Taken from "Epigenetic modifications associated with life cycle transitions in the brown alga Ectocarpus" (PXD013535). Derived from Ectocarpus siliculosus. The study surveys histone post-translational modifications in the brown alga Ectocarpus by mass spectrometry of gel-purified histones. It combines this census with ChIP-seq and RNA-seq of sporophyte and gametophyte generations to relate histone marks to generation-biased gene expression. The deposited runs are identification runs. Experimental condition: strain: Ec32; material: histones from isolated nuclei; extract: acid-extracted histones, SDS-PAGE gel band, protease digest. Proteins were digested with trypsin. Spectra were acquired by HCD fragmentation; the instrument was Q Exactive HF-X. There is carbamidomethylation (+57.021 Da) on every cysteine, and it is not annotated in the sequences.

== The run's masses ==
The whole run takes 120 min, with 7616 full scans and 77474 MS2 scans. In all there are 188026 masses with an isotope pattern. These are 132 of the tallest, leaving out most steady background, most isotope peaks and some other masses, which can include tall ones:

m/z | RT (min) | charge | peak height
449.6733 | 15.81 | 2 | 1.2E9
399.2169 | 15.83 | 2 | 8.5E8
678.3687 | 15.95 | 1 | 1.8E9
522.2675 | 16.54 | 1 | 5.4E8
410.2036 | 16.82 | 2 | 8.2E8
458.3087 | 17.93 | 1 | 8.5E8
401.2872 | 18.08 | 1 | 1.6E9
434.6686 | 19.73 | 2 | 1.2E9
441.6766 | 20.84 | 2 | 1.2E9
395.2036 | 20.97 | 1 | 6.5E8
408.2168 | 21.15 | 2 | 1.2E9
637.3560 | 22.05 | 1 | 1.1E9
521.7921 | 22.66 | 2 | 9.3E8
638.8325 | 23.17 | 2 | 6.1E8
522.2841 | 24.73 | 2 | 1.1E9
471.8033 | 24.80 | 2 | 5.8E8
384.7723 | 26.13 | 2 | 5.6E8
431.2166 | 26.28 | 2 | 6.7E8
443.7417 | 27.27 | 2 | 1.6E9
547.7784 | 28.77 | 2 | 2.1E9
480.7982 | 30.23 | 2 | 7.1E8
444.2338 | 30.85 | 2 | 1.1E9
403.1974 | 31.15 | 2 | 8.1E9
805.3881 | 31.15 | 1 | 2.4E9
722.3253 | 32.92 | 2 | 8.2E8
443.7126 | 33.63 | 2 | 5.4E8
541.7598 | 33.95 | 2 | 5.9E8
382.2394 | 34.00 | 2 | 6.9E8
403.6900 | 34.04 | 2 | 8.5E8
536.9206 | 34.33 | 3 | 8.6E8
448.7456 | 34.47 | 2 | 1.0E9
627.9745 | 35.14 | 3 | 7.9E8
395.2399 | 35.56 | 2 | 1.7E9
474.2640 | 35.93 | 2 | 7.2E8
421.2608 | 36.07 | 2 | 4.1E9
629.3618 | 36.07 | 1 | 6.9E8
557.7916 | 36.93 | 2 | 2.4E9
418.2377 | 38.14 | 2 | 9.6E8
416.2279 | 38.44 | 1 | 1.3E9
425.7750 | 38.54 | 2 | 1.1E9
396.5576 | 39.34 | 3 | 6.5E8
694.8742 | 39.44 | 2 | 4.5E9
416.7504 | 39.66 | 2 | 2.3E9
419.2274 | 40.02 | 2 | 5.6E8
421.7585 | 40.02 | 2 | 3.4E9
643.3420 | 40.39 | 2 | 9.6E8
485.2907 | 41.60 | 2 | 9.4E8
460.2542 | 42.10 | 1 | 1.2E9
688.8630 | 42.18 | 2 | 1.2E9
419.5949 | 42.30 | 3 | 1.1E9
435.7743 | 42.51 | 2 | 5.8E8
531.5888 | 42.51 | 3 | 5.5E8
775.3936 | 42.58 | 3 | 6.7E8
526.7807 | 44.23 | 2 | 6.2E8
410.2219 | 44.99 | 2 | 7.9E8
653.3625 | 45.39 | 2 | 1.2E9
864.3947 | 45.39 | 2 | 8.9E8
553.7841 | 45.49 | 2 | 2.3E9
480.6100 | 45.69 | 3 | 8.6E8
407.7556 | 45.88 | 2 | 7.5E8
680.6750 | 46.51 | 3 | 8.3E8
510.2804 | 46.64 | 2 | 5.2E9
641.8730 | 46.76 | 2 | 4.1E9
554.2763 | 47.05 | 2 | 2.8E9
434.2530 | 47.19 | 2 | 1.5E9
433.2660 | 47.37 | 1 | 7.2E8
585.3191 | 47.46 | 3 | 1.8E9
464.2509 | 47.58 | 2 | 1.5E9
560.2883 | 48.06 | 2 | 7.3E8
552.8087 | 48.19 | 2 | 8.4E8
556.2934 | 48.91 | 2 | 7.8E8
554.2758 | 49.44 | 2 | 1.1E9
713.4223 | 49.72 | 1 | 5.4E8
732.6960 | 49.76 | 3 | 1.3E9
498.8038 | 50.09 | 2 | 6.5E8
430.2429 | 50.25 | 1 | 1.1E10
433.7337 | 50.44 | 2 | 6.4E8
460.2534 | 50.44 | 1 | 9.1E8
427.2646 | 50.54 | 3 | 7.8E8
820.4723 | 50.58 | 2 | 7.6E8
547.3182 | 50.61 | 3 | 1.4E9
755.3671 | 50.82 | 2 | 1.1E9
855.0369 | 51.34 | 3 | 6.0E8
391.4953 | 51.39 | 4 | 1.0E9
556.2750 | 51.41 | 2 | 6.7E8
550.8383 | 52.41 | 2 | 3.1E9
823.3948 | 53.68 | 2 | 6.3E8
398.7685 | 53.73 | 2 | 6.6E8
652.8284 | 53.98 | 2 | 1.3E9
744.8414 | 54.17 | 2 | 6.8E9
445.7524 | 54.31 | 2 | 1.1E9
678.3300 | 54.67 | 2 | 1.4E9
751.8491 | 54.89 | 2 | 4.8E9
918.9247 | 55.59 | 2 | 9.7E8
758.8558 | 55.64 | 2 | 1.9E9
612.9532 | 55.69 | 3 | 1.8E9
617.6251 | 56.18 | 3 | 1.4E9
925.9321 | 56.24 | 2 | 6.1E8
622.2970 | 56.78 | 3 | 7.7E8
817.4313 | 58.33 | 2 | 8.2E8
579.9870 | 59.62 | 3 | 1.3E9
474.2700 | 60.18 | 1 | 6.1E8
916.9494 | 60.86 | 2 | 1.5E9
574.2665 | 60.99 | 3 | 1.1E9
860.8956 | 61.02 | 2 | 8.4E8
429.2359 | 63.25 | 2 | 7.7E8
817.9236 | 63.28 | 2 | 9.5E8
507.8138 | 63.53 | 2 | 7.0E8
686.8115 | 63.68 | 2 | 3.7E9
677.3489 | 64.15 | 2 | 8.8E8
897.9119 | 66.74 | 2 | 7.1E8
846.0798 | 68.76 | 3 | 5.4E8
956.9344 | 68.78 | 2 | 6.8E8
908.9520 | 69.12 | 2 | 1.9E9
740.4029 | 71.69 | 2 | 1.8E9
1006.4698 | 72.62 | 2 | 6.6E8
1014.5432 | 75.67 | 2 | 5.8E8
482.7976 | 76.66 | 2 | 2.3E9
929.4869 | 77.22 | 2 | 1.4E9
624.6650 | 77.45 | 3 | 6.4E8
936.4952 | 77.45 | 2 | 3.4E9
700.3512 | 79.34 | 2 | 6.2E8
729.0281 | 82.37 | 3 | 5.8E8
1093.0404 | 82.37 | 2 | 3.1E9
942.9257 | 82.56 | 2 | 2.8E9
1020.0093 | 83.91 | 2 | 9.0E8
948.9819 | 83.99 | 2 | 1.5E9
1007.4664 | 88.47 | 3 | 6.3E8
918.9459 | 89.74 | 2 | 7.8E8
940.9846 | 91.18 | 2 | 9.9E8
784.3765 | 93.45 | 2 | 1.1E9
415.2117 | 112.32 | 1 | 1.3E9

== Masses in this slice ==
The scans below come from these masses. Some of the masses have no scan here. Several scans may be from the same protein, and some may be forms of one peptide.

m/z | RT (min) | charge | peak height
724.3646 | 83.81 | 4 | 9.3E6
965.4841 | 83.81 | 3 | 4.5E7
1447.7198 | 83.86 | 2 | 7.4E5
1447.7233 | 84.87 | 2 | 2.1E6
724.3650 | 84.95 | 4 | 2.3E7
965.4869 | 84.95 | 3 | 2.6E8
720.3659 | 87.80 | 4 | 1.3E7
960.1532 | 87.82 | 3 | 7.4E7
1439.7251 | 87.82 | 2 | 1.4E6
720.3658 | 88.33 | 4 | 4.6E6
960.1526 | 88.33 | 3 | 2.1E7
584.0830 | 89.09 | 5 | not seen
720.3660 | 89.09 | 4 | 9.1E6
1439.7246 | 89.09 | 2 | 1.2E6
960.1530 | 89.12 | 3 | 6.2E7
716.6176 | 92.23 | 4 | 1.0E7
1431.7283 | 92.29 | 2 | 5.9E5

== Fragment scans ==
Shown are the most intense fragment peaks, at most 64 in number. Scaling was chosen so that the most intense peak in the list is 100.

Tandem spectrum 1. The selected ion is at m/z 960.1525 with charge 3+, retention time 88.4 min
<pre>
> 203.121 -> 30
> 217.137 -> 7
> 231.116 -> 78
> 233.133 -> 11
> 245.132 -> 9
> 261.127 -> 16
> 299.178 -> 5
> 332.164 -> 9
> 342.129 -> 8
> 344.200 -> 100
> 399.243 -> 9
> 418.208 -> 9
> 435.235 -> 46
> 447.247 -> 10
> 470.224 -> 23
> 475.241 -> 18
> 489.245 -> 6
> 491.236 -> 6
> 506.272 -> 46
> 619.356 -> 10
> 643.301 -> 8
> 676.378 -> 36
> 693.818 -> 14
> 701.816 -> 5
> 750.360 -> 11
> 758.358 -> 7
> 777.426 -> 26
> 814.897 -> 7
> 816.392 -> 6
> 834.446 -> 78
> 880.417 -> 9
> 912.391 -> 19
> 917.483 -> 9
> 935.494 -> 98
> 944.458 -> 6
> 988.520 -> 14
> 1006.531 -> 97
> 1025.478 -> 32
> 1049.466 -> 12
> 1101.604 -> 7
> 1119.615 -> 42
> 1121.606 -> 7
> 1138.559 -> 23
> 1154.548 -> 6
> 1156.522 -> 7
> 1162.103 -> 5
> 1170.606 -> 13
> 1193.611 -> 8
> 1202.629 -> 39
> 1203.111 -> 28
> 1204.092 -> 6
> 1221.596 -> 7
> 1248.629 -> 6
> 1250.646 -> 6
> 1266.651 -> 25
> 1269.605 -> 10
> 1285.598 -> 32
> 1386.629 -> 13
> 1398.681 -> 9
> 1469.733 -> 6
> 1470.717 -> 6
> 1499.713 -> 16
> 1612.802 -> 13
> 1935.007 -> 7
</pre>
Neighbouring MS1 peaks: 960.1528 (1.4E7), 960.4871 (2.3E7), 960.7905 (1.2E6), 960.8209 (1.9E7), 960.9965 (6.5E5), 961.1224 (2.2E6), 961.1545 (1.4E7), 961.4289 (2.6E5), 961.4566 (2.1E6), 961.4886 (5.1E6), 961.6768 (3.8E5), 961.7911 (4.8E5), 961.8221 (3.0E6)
Assignments:
- 435.235: y3 +PYR
- 506.272: y4 +A
- 619.356: y5 +I
- 676.378: y6 +G
- 777.426: y7 +T
- 834.446: y8 +G
- 935.494: y9 +T
- 1006.531: y10 +A
- 1119.615: y11 +I
- 1266.651: y12 +M[Oxidation]
- 231.116: b2 +VM
- 344.200: b3 +L
- 475.241: b4 +M
- 944.458: b8
- 1386.629: b12
- 693.818: b12^2+
- 1499.713: b13 +L
- 750.360: b13^2+
- 1612.802: b14 +I
- 880.417: b15^2+ +M[Oxidation]
- 418.208: y3-NH3
- 489.245: y4-NH3
- 917.483: y9-H2O
- 988.520: y10-H2O
- 1101.604: y11-H2O
- 1193.611: y22-H2O^2+
- 203.121: a2
- 447.247: a4
- 217.137: int. ML-CO
- 233.133: int. IM[Oxidation]-CO
- 245.132: int. ML
- 261.127: int. IM[Oxidation]
- 332.164: int. M[Oxidation]IA
- 342.129: int. PED
- 470.224: int. PEDK
Candidate peptides:
  VMLMPEDKPETDLIM[Oxidation]IATGTGIAPYR	99%

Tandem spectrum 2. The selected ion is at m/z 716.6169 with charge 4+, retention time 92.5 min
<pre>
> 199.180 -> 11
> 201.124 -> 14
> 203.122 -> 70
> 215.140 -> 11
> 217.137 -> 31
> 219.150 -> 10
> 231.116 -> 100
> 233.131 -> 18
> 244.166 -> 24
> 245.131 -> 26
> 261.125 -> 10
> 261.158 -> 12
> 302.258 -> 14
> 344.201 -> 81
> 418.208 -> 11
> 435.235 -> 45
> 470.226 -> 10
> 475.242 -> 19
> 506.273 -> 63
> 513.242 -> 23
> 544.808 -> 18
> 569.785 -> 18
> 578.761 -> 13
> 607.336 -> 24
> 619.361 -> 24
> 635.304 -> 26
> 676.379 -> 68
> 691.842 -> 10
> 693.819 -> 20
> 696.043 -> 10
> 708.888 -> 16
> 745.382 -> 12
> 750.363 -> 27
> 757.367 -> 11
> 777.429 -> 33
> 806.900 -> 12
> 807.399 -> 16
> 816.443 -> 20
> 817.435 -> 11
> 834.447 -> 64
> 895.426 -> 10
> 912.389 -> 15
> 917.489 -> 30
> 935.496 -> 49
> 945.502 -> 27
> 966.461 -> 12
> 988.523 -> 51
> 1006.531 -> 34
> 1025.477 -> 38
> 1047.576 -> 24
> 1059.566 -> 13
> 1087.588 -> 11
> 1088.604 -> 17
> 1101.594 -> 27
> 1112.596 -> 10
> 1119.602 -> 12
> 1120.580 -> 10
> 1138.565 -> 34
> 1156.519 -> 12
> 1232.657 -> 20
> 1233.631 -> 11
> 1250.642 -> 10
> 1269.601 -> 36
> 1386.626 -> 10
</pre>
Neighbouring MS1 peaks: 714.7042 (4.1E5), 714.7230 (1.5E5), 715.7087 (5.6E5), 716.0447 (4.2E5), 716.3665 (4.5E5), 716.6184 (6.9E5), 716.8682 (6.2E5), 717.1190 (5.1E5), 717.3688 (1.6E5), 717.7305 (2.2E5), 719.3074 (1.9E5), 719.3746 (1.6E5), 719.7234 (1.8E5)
Assignments:
- 435.235: y3 +PYR
- 506.273: y4 +A
- 619.361: y5 +I
- 676.379: y6 +G
- 777.429: y7 +T
- 834.447: y8 +G
- 935.496: y9 +T
- 1006.531: y10 +A
- 231.116: b2 +VM
- 344.201: b3 +L
- 475.242: b4 +M
- 1386.626: b12
- 693.819: b12^2+
- 750.363: b13^2+ +L
- 806.900: b14^2+ +I
- 418.208: y3-NH3
- 816.443: y8-H2O
- 917.489: y9-H2O
- 988.523: y10-H2O
- 1101.594: y11-H2O
- 1232.657: y12-H2O
- 1233.631: y12-NH3
- 203.122: a2
- 217.137: int. ML-CO
- 233.131: int. PY-CO
- 245.131: int. ML
- 261.125: int. PY
- 470.226: int. PEDK
- 807.399: b14^2+ isotope
Candidate peptides:
  VMLMPEDKPETDLIMIATGTGIAPYR isolated at M+1	99%

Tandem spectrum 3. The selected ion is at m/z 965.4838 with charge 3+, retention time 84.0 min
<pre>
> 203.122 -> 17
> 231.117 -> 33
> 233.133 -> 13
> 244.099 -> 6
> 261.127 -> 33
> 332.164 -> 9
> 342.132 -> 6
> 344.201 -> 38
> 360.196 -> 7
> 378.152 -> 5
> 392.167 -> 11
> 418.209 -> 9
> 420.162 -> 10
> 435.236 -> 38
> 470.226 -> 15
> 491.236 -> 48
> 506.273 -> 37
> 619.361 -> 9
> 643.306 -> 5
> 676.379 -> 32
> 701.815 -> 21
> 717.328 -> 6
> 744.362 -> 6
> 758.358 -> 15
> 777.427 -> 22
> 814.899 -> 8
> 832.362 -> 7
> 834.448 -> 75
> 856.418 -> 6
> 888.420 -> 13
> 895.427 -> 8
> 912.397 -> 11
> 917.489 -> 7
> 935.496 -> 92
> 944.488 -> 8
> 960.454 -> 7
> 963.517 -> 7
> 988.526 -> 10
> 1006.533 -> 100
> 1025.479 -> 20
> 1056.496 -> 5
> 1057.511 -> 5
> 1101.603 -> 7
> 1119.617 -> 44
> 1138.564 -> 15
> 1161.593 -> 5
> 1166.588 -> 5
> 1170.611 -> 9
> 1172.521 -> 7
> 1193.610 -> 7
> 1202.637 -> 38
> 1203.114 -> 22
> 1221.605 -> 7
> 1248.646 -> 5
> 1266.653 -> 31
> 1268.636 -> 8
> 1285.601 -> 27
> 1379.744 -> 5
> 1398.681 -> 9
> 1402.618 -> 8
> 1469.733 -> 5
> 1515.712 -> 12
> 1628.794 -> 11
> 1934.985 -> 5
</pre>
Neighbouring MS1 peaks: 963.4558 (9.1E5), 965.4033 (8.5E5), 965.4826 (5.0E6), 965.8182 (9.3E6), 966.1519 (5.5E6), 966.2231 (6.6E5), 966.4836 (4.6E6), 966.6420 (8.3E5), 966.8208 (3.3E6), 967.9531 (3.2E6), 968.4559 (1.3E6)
Compared with scan 1, this peptide measures about 15.99 Da heavier. Recurring here: that scan's y5, y6, y7, y8, y9, y10, y11 and y12. Moved by the same mass, divided by the ion's charge: scan 1's b4 to 491.236, b8 to 960.454, b12 to 1402.618, b12^2+ to 701.815, b13 to 1515.712.
Assignments:
- 435.236: y3 +PYR
- 506.273: y4 +A
- 619.361: y5 +I
- 676.379: y6 +G
- 777.427: y7 +T
- 834.448: y8 +G
- 935.496: y9 +T
- 1006.533: y10 +A
- 1119.617: y11 +I
- 1266.653: y12 +M[Oxidation]
- 1379.744: y13 +I
- 1934.985: y18
- 231.117: b2 +VM
- 344.201: b3 +L
- 491.236: b4 +M[Oxidation]
- 717.328: b6 +PE
- 832.362: b7 +D
- 960.454: b8 +K
- 1057.511: b9 +P
- 1402.618: b12 +ETD
- 701.815: b12^2+
- 1515.712: b13 +L
- 758.358: b13^2+
- 1628.794: b14 +I
- 814.899: b14^2+
- 888.420: b15^2+ +M[Oxidation]
- 418.209: y3-NH3
- 917.489: y9-H2O
- 988.526: y10-H2O
- 1101.603: y11-H2O
- 1248.646: y12-H2O
- 1193.610: y22-H2O^2+
- 1221.605: b23-H2O^2+
- 203.122: a2
- 233.133: int. LM[Oxidation]-CO
- 261.127: int. LM[Oxidation]
- 332.164: int. M[Oxidation]IA
- 342.132: int. PED
- 392.167: int. MLM[Oxidation]
- 470.226: int. PEDK
Candidate peptides:
  VMLM[Oxidation]PEDKPETDLIM[Oxidation]IATGTGIAPYR	99%

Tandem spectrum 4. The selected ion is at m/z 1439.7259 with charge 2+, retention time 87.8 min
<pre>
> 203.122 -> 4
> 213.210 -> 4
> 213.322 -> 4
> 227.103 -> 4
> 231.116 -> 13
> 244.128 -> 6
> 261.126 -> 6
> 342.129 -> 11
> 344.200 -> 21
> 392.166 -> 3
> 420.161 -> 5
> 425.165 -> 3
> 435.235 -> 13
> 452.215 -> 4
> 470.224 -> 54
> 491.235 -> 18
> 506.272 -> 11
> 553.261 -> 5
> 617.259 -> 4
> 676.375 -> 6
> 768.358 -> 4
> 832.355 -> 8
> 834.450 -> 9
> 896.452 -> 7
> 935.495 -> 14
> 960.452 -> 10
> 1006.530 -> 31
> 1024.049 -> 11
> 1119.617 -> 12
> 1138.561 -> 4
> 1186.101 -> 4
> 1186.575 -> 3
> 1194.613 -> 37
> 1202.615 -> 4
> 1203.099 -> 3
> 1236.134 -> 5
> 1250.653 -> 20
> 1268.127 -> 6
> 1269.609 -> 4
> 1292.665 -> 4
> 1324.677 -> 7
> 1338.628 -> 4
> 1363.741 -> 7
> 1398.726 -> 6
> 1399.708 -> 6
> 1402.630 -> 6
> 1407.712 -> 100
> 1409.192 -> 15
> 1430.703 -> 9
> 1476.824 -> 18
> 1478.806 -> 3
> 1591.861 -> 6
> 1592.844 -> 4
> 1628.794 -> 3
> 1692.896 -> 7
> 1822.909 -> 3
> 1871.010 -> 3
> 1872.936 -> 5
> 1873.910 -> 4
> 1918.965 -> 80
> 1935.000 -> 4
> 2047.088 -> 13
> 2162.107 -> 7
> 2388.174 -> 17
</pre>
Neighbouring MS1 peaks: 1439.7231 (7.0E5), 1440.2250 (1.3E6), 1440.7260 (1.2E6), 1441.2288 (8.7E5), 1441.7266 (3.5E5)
Same neutral mass as scan 1, at another charge. A modification may sit on another residue here, which would move the fragments between the two sites. Shared peaks include scan 1's b3, y3, y4, y6, y8, y9, y10 and y11.
Assignments:
- 435.235: y3 +PYR
- 506.272: y4 +A
- 676.375: y6 +GI
- 834.450: y8 +GT
- 935.495: y9 +T
- 1006.530: y10 +A
- 1119.617: y11 +I
- 1250.653: y12 +M
- 1363.741: y13 +I
- 1476.824: y14 +L
- 1591.861: y15 +D
- 1692.896: y16 +T
- 2047.088: y19 +KPE
- 1024.049: y19^2+
- 2162.107: y20 +D
- 1194.613: y22^2+ +PE
- 1268.127: y23^2+ +M[Oxidation]
- 1324.677: y24^2+ +L
- 231.116: b2 +VM
- 344.200: b3 +L
- 491.235: b4 +M[Oxidation]
- 832.355: b7 +PED
- 960.452: b8 +K
- 1402.630: b12
- 1628.794: b14 +LI
- 1186.101: y22-NH3^2+
- 1236.134: y23-CH4SO^2+
- 1292.665: y24-CH4SO^2+
- 768.358: b7-CH4SO
- 896.452: b8-CH4SO
- 1338.628: b12-CH4SO
- 203.122: a2
- 227.103: int. PE
- 244.128: int. DK
- 261.126: int. LM[Oxidation]
- 342.129: int. PED
- 392.166: int. MLM[Oxidation]
- 470.224: int. PEDK
Candidate peptides:
  VMLM[Oxidation]PEDKPETDLIMIATGTGIAPYR	99%

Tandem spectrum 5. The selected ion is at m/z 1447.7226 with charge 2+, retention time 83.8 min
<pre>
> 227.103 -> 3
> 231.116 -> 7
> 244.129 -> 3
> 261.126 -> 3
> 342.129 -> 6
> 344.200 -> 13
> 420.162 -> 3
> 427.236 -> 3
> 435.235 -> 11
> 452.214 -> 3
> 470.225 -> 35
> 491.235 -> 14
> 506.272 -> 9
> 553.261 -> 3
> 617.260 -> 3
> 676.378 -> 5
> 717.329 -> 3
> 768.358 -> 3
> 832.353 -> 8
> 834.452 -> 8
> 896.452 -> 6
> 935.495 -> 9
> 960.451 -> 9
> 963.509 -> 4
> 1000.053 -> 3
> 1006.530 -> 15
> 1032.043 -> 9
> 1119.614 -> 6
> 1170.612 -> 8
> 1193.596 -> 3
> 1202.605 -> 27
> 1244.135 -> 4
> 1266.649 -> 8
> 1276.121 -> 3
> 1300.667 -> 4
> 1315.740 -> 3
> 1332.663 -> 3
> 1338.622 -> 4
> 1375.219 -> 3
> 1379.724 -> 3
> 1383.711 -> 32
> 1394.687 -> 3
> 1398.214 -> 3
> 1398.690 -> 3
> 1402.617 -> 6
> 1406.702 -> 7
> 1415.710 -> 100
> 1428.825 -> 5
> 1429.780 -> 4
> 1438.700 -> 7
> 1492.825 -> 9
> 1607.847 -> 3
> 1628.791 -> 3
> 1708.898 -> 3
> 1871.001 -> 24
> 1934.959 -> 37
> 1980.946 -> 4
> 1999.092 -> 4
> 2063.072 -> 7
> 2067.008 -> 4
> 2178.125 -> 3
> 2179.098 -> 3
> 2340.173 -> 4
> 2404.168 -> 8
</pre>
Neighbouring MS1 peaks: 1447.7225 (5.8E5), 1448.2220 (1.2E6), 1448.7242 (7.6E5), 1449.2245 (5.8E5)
Same neutral mass as scan 3, in a different charge state and at about the same time. The peaks in common include scan 3's y4, y6, y8, y9, y10, y11, y12 and y13.
Assignments:
- 435.235: y3 +PYR
- 506.272: y4 +A
- 676.378: y6 +GI
- 834.452: y8 +GT
- 935.495: y9 +T
- 1006.530: y10 +A
- 1119.614: y11 +I
- 1266.649: y12 +M[Oxidation]
- 1379.724: y13 +I
- 1492.825: y14 +L
- 1607.847: y15 +D
- 1708.898: y16 +T
- 2063.072: y19 +KPE
- 1032.043: y19^2+
- 2178.125: y20 +D
- 1202.605: y22^2+ +PE
- 1276.121: y23^2+ +M[Oxidation]
- 1332.663: y24^2+ +L
- 231.116: b2 +VM
- 344.200: b3 +L
- 491.235: b4 +M[Oxidation]
- 717.329: b6 +PE
- 832.353: b7 +D
- 960.451: b8 +K
- 1402.617: b12
- 1628.791: b14 +LI
- 1315.740: y13-CH4SO
- 1428.825: y14-CH4SO
- 1999.092: y19-CH4SO
- 1170.612: y22-CH4SO^2+
- 1193.596: y22-H2O^2+
- 1300.667: y24-CH4SO^2+
- 427.236: b4-CH4SO
- 768.358: b7-CH4SO
- 896.452: b8-CH4SO
- 1338.622: b12-CH4SO
- 1438.700: precursor-H2O^2+
- 227.103: int. PE
- 244.129: int. DK
- 261.126: int. LM[Oxidation]
- 342.129: int. PED
- 470.225: int. PEDK
Candidate peptides:
  VMLM[Oxidation]PEDKPETDLIM[Oxidation]IATGTGIAPYR	99%

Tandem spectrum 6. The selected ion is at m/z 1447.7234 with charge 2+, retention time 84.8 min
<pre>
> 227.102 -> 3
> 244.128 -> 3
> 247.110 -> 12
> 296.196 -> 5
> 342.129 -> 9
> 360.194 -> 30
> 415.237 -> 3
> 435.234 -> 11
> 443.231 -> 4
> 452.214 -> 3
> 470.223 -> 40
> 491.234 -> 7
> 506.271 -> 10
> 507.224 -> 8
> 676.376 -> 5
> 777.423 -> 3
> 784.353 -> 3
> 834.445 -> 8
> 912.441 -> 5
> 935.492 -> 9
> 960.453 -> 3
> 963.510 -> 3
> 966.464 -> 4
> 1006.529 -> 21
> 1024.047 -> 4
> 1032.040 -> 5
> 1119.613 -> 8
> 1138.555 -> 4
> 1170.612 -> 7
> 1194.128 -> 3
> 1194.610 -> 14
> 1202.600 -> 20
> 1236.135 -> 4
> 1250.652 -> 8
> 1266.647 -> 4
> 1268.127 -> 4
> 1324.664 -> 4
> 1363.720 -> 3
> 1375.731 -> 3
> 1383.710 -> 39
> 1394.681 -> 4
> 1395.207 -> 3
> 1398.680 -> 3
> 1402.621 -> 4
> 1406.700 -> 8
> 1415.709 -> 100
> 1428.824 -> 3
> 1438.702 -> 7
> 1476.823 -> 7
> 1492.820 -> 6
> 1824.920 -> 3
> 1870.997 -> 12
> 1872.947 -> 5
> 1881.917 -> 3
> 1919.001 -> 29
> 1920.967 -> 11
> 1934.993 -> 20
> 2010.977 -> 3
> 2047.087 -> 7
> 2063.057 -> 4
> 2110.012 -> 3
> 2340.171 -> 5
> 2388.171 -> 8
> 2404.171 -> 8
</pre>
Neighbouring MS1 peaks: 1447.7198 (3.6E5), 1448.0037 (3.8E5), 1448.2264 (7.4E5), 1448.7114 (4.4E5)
The same precursor as scan 5. A modification may sit on another residue here, which would move the fragments between the two sites. Recurring here: that scan's y8, y9, y10, y11, y12, y14, y19^2+ and y22^2+.
Assignments:
- 435.234: y3 +PYR
- 506.271: y4 +A
- 676.376: y6 +GI
- 777.423: y7 +T
- 834.445: y8 +G
- 935.492: y9 +T
- 1006.529: y10 +A
- 1119.613: y11 +I
- 1266.647: y12 +M[Oxidation]
- 1492.820: y14 +LI
- 1934.993: y18
- 1032.040: y19^2+ +K
- 1202.600: y22^2+ +PED
- 1268.127: y23^2+ +M
- 1324.664: y24^2+ +L
- 247.110: b2 +VM[Oxidation]
- 360.194: b3 +L
- 491.234: b4 +M
- 960.453: b8
- 1402.621: b12
- 1428.824: y14-CH4SO
- 1870.997: y18-CH4SO
- 1170.612: y22-CH4SO^2+
- 296.196: b3-CH4SO
- 1415.709: precursor-CH4SO^2+
- 1438.702: precursor-H2O^2+
- 342.129: int. PED
- 470.223: int. PEDK
Candidate peptides:
  VM[Oxidation]LMPEDKPETDLIM[Oxidation]IATGTGIAPYR	99%

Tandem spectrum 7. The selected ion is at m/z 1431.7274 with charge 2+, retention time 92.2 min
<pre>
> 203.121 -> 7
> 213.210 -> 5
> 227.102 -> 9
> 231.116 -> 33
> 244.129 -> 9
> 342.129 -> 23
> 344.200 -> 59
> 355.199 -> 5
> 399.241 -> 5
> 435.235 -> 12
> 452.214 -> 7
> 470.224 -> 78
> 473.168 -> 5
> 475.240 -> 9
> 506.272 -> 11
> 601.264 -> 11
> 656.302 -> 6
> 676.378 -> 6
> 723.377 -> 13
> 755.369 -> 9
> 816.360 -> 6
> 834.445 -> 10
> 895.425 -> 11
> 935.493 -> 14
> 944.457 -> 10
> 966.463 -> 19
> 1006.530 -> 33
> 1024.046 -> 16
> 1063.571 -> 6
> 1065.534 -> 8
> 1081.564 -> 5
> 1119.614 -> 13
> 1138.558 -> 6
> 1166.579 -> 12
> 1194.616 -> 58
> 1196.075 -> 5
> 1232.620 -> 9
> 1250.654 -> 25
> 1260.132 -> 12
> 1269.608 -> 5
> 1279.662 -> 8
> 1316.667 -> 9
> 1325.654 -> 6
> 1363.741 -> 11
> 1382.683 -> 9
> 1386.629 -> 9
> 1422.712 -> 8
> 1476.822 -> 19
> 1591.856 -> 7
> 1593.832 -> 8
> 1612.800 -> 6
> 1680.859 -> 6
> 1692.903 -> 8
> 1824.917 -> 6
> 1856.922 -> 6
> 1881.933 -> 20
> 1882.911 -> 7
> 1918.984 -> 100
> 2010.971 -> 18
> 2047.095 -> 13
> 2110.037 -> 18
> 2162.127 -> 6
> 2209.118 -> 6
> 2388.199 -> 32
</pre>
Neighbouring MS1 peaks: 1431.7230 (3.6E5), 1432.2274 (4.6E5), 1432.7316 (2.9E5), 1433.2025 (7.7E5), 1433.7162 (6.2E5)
Against scan 1, this peptide measures about 16.00 Da lighter. The peaks in common include scan 1's b14, y3, y4, y6, y8, y9, y10 and y11. Shifted by that mass: that scan's y12 to 1250.654.
Assignments:
- 435.235: y3 +PYR
- 506.272: y4 +A
- 676.378: y6 +GI
- 834.445: y8 +GT
- 935.493: y9 +T
- 1006.530: y10 +A
- 1119.614: y11 +I
- 1250.654: y12 +M
- 1363.741: y13 +I
- 1476.822: y14 +L
- 1591.856: y15 +D
- 1692.903: y16 +T
- 1918.984: y18 +PE
- 2047.095: y19 +K
- 1024.046: y19^2+
- 2162.127: y20 +D
- 1081.564: y20^2+
- 2388.199: y22 +PE
- 1194.616: y22^2+
- 1260.132: y23^2+ +M
- 1316.667: y24^2+ +L
- 231.116: b2 +VM
- 344.200: b3 +L
- 475.240: b4 +M
- 816.360: b7 +PED
- 944.457: b8 +K
- 1386.629: b12
- 1612.800: b14 +LI
- 1856.922: b16 +MI
- 203.121: a2
- 1422.712: precursor-H2O^2+
- 227.102: int. PE
- 244.129: int. DK
- 342.129: int. PED
- 355.199: int. KPE
- 470.224: int. PEDK
- 473.168: int. MPED
Candidate peptides:
  VMLMPEDKPETDLIMIATGTGIAPYR	99%
Probably mixed in: VDWPSAVVEGGSSGSGLLTVAGDGSYQLR (2+, m/z 1432.71): b6 656.302, y6 723.377, b7 755.369, y8 895.425, y9 966.463, y10 1065.534, y11 1166.579, y12 1279.662, y16 1593.832, y17 1680.859, y19 1824.917, y20 1881.933, y21 2010.971, y22 2110.037, y23 2209.118

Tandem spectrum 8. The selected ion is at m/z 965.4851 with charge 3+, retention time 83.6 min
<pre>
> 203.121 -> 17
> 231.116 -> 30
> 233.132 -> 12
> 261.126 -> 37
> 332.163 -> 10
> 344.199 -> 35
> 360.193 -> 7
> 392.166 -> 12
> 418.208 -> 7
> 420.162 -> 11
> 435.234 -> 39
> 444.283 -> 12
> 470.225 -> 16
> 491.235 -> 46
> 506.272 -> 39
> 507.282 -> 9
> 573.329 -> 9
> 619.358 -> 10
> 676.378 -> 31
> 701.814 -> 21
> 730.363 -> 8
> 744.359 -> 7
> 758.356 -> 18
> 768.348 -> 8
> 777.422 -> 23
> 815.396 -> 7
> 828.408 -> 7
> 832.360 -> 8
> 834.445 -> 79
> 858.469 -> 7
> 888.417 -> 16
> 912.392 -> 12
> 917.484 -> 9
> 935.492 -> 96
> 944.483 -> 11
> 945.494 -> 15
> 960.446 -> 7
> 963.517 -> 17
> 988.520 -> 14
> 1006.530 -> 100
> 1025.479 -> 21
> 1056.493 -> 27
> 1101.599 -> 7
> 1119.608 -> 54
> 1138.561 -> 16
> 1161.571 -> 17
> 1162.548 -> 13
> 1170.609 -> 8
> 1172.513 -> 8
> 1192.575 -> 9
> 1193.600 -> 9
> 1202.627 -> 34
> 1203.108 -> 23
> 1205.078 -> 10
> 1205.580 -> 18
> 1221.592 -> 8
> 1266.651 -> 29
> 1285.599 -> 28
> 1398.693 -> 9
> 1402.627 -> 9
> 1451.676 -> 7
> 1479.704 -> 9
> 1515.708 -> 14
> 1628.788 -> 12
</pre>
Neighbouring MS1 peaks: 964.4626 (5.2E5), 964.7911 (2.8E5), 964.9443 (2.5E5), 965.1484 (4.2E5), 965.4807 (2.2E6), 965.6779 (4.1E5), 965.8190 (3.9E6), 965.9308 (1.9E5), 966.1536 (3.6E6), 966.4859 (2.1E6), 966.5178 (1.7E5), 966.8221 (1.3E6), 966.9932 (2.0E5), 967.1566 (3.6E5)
The same neutral mass as scan 6, at another charge. A modification may sit on another residue here, which would move the fragments between the two sites. The peaks in common include scan 6's y4, y6, y7, y8, y9, y10, y11 and y12.
Assignments:
- 435.234: y3 +PYR
- 506.272: y4 +A
- 619.358: y5 +I
- 676.378: y6 +G
- 777.422: y7 +T
- 834.445: y8 +G
- 935.492: y9 +T
- 1006.530: y10 +A
- 1119.608: y11 +I
- 1266.651: y12 +M[Oxidation]
- 231.116: b2 +VM
- 344.199: b3 +L
- 491.235: b4 +M[Oxidation]
- 832.360: b7 +PED
- 960.446: b8 +K
- 1402.627: b12
- 701.814: b12^2+
- 1515.708: b13 +L
- 758.356: b13^2+
- 1628.788: b14 +I
- 888.417: b15^2+ +M[Oxidation]
- 418.208: y3-NH3
- 917.484: y9-H2O
- 988.520: y10-H2O
- 1101.599: y11-H2O
- 1193.600: y22-H2O^2+
- 1221.592: b23-H2O^2+
- 203.121: a2
- 233.132: int. LM[Oxidation]-CO
- 261.126: int. LM[Oxidation]
- 332.163: int. M[Oxidation]IA
- 392.166: int. MLM[Oxidation]
- 470.225: int. PEDK
Candidate peptides:
  VMLM[Oxidation]PEDKPETDLIM[Oxidation]IATGTGIAPYR	99%

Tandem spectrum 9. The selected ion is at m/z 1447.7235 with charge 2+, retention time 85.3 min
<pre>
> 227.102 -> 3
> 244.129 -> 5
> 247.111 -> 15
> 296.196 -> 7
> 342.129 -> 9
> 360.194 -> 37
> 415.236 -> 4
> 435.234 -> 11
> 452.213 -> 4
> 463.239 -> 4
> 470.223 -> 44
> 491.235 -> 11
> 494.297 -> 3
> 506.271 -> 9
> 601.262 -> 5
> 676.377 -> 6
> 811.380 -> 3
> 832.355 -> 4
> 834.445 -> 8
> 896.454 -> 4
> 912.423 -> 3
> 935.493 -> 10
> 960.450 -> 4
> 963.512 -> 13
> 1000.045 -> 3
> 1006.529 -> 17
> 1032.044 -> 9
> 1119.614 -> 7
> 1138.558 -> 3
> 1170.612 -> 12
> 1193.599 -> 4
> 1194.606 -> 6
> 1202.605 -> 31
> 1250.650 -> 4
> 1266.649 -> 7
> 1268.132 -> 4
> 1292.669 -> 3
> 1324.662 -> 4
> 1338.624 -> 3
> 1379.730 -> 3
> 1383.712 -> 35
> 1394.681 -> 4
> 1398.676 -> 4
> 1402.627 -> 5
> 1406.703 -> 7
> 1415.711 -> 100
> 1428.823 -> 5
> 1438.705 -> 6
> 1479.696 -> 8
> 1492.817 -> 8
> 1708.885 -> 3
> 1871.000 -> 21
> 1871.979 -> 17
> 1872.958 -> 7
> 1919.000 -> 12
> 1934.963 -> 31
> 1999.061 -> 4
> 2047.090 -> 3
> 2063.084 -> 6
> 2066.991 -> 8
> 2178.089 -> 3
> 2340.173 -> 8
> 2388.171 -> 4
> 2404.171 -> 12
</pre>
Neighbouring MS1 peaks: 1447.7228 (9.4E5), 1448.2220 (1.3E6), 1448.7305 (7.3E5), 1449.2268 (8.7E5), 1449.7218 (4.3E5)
Same precursor as scan 6 and at about the same time. Recurring here: that scan's y10, y11, y12, y14, y19^2+, y22^2+, y23^2+ and y24^2+.
Assignments:
- 435.234: y3 +PYR
- 506.271: y4 +A
- 676.377: y6 +GI
- 834.445: y8 +GT
- 935.493: y9 +T
- 1006.529: y10 +A
- 1119.614: y11 +I
- 1266.649: y12 +M[Oxidation]
- 1379.730: y13 +I
- 1492.817: y14 +L
- 1708.885: y16 +TD
- 2063.084: y19 +KPE
- 1032.044: y19^2+
- 2178.089: y20 +D
- 1202.605: y22^2+ +PE
- 1268.132: y23^2+ +M
- 1324.662: y24^2+ +L
- 247.111: b2 +VM[Oxidation]
- 360.194: b3 +L
- 491.235: b4 +M
- 832.355: b7 +PED
- 960.450: b8 +K
- 1402.627: b12
- 1428.823: y14-CH4SO
- 1000.045: y19-CH4SO^2+
- 1170.612: y22-CH4SO^2+
- 1193.599: y22-H2O^2+
- 1292.669: y24-CH4SO^2+
- 296.196: b3-CH4SO
- 896.454: b8-CH4SO
- 1338.624: b12-CH4SO
- 463.239: a4
- 1415.711: precursor-CH4SO^2+
- 1438.705: precursor-H2O^2+
- 227.102: int. PE
- 244.129: int. DK
- 342.129: int. PED
- 470.223: int. PEDK
Candidate peptides:
  VM[Oxidation]LMPEDKPETDLIM[Oxidation]IATGTGIAPYR	99%

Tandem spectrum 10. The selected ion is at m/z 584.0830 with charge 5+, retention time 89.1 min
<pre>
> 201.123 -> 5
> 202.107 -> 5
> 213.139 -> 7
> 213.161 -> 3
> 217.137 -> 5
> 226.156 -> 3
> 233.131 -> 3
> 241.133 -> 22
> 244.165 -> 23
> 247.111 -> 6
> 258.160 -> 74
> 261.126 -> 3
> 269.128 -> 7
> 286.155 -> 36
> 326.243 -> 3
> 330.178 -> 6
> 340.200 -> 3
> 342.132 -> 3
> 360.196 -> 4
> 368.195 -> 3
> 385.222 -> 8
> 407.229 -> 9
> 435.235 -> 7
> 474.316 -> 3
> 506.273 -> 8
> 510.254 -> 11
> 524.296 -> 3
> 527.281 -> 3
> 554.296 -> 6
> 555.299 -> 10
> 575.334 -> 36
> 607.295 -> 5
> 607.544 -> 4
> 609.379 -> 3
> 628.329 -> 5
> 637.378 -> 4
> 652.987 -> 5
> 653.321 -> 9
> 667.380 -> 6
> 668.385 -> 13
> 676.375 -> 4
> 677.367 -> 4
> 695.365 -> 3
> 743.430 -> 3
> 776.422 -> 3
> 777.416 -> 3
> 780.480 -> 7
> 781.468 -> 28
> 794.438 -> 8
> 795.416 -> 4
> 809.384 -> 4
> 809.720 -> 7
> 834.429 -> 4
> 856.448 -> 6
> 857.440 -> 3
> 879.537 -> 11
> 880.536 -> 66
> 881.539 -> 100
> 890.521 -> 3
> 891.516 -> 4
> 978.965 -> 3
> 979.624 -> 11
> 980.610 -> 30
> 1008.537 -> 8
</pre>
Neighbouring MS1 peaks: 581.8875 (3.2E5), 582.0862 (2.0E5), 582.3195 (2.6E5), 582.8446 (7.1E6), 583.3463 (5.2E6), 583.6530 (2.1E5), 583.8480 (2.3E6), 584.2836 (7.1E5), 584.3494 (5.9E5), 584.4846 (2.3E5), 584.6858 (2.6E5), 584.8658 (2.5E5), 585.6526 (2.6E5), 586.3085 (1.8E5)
Assignments: none
Candidate peptides: unassigned

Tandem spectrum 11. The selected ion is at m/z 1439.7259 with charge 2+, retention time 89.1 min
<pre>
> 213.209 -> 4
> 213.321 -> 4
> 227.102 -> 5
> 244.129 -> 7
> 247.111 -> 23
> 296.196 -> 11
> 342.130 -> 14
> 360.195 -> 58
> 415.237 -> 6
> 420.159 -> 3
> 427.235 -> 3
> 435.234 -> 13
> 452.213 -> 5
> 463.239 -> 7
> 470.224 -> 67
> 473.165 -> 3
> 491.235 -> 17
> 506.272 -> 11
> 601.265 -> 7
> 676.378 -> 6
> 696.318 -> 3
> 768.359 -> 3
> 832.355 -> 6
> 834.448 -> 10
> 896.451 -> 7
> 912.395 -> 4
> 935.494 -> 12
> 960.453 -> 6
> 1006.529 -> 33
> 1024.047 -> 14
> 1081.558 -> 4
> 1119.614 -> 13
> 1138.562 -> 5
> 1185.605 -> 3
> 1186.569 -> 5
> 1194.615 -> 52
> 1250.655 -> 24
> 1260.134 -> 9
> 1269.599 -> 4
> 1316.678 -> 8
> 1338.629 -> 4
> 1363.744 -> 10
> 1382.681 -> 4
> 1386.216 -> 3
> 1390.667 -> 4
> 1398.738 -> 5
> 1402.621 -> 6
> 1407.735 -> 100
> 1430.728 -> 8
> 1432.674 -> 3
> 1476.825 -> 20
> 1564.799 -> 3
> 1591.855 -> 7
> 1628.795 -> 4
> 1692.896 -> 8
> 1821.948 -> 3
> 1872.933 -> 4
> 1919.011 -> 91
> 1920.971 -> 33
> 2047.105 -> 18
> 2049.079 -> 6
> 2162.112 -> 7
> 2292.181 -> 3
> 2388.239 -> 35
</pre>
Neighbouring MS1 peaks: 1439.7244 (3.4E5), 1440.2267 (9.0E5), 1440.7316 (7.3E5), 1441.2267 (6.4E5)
The same precursor as scan 4. A modification may sit on another residue here, which would move the fragments between the two sites. Shared peaks include scan 4's y13, y14, y15, y16, y19, y19^2+, y20 and y22^2+.
Assignments:
- 435.234: y3 +PYR
- 506.272: y4 +A
- 676.378: y6 +GI
- 834.448: y8 +GT
- 935.494: y9 +T
- 1006.529: y10 +A
- 1119.614: y11 +I
- 1250.655: y12 +M
- 1363.744: y13 +I
- 1476.825: y14 +L
- 1591.855: y15 +D
- 1692.896: y16 +T
- 1821.948: y17 +E
- 1919.011: y18 +P
- 2047.105: y19 +K
- 1024.047: y19^2+
- 2162.112: y20 +D
- 1081.558: y20^2+
- 2388.239: y22 +PE
- 1194.615: y22^2+
- 1260.134: y23^2+ +M
- 1316.678: y24^2+ +L
- 247.111: b2 +VM[Oxidation]
- 360.195: b3 +L
- 491.235: b4 +M
- 832.355: b7 +PED
- 960.453: b8 +K
- 1402.621: b12
- 1628.795: b14 +LI
- 1872.933: b16 +MI
- 1185.605: y22-H2O^2+
- 296.196: b3-CH4SO
- 427.235: b4-CH4SO
- 768.359: b7-CH4SO
- 896.451: b8-CH4SO
- 1269.599: b11-H2O
- 1338.629: b12-CH4SO
- 1564.799: b14-CH4SO
- 463.239: a4
- 1430.728: precursor-H2O^2+
- 227.102: int. PE
- 244.129: int. DK
- 342.130: int. PED
- 470.224: int. PEDK
- 696.318: int. PEDKPE
Candidate peptides:
  VM[Oxidation]LMPEDKPETDLIMIATGTGIAPYR	99%

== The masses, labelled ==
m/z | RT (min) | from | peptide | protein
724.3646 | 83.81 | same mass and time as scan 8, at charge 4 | VMLM[Oxidation]PEDKPETDLIM[Oxidation]IATGTGIAPYR | ferredoxin--NADP(+) reductase (D8LCX8)
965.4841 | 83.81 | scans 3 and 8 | VMLM[Oxidation]PEDKPETDLIM[Oxidation]IATGTGIAPYR | ferredoxin--NADP(+) reductase (D8LCX8)
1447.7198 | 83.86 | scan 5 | VMLM[Oxidation]PEDKPETDLIM[Oxidation]IATGTGIAPYR | ferredoxin--NADP(+) reductase (D8LCX8)
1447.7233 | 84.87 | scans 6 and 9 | VM[Oxidation]LMPEDKPETDLIM[Oxidation]IATGTGIAPYR | ferredoxin--NADP(+) reductase (D8LCX8)
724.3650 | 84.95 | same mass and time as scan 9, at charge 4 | VM[Oxidation]LMPEDKPETDLIM[Oxidation]IATGTGIAPYR | ferredoxin--NADP(+) reductase (D8LCX8)
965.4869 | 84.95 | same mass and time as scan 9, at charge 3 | VM[Oxidation]LMPEDKPETDLIM[Oxidation]IATGTGIAPYR | ferredoxin--NADP(+) reductase (D8LCX8)
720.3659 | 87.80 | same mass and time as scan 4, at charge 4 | VMLM[Oxidation]PEDKPETDLIMIATGTGIAPYR | ferredoxin--NADP(+) reductase (D8LCX8)
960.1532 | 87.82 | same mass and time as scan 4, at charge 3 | VMLM[Oxidation]PEDKPETDLIMIATGTGIAPYR | ferredoxin--NADP(+) reductase (D8LCX8)
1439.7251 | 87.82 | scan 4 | VMLM[Oxidation]PEDKPETDLIMIATGTGIAPYR | ferredoxin--NADP(+) reductase (D8LCX8)
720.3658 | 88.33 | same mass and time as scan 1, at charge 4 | VMLMPEDKPETDLIM[Oxidation]IATGTGIAPYR | ferredoxin--NADP(+) reductase (D8LCX8)
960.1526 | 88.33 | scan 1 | VMLMPEDKPETDLIM[Oxidation]IATGTGIAPYR | ferredoxin--NADP(+) reductase (D8LCX8)
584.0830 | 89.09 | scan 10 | unlabelled | -
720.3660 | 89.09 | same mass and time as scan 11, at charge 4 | VM[Oxidation]LMPEDKPETDLIMIATGTGIAPYR | ferredoxin--NADP(+) reductase (D8LCX8)
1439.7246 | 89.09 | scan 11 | VM[Oxidation]LMPEDKPETDLIMIATGTGIAPYR | ferredoxin--NADP(+) reductase (D8LCX8)
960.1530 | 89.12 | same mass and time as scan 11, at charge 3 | VM[Oxidation]LMPEDKPETDLIMIATGTGIAPYR | ferredoxin--NADP(+) reductase (D8LCX8)
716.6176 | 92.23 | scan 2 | VMLMPEDKPETDLIMIATGTGIAPYR isolated at M+1 | ferredoxin--NADP(+) reductase (D8LCX8)
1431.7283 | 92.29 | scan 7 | VMLMPEDKPETDLIMIATGTGIAPYR | ferredoxin--NADP(+) reductase (D8LCX8)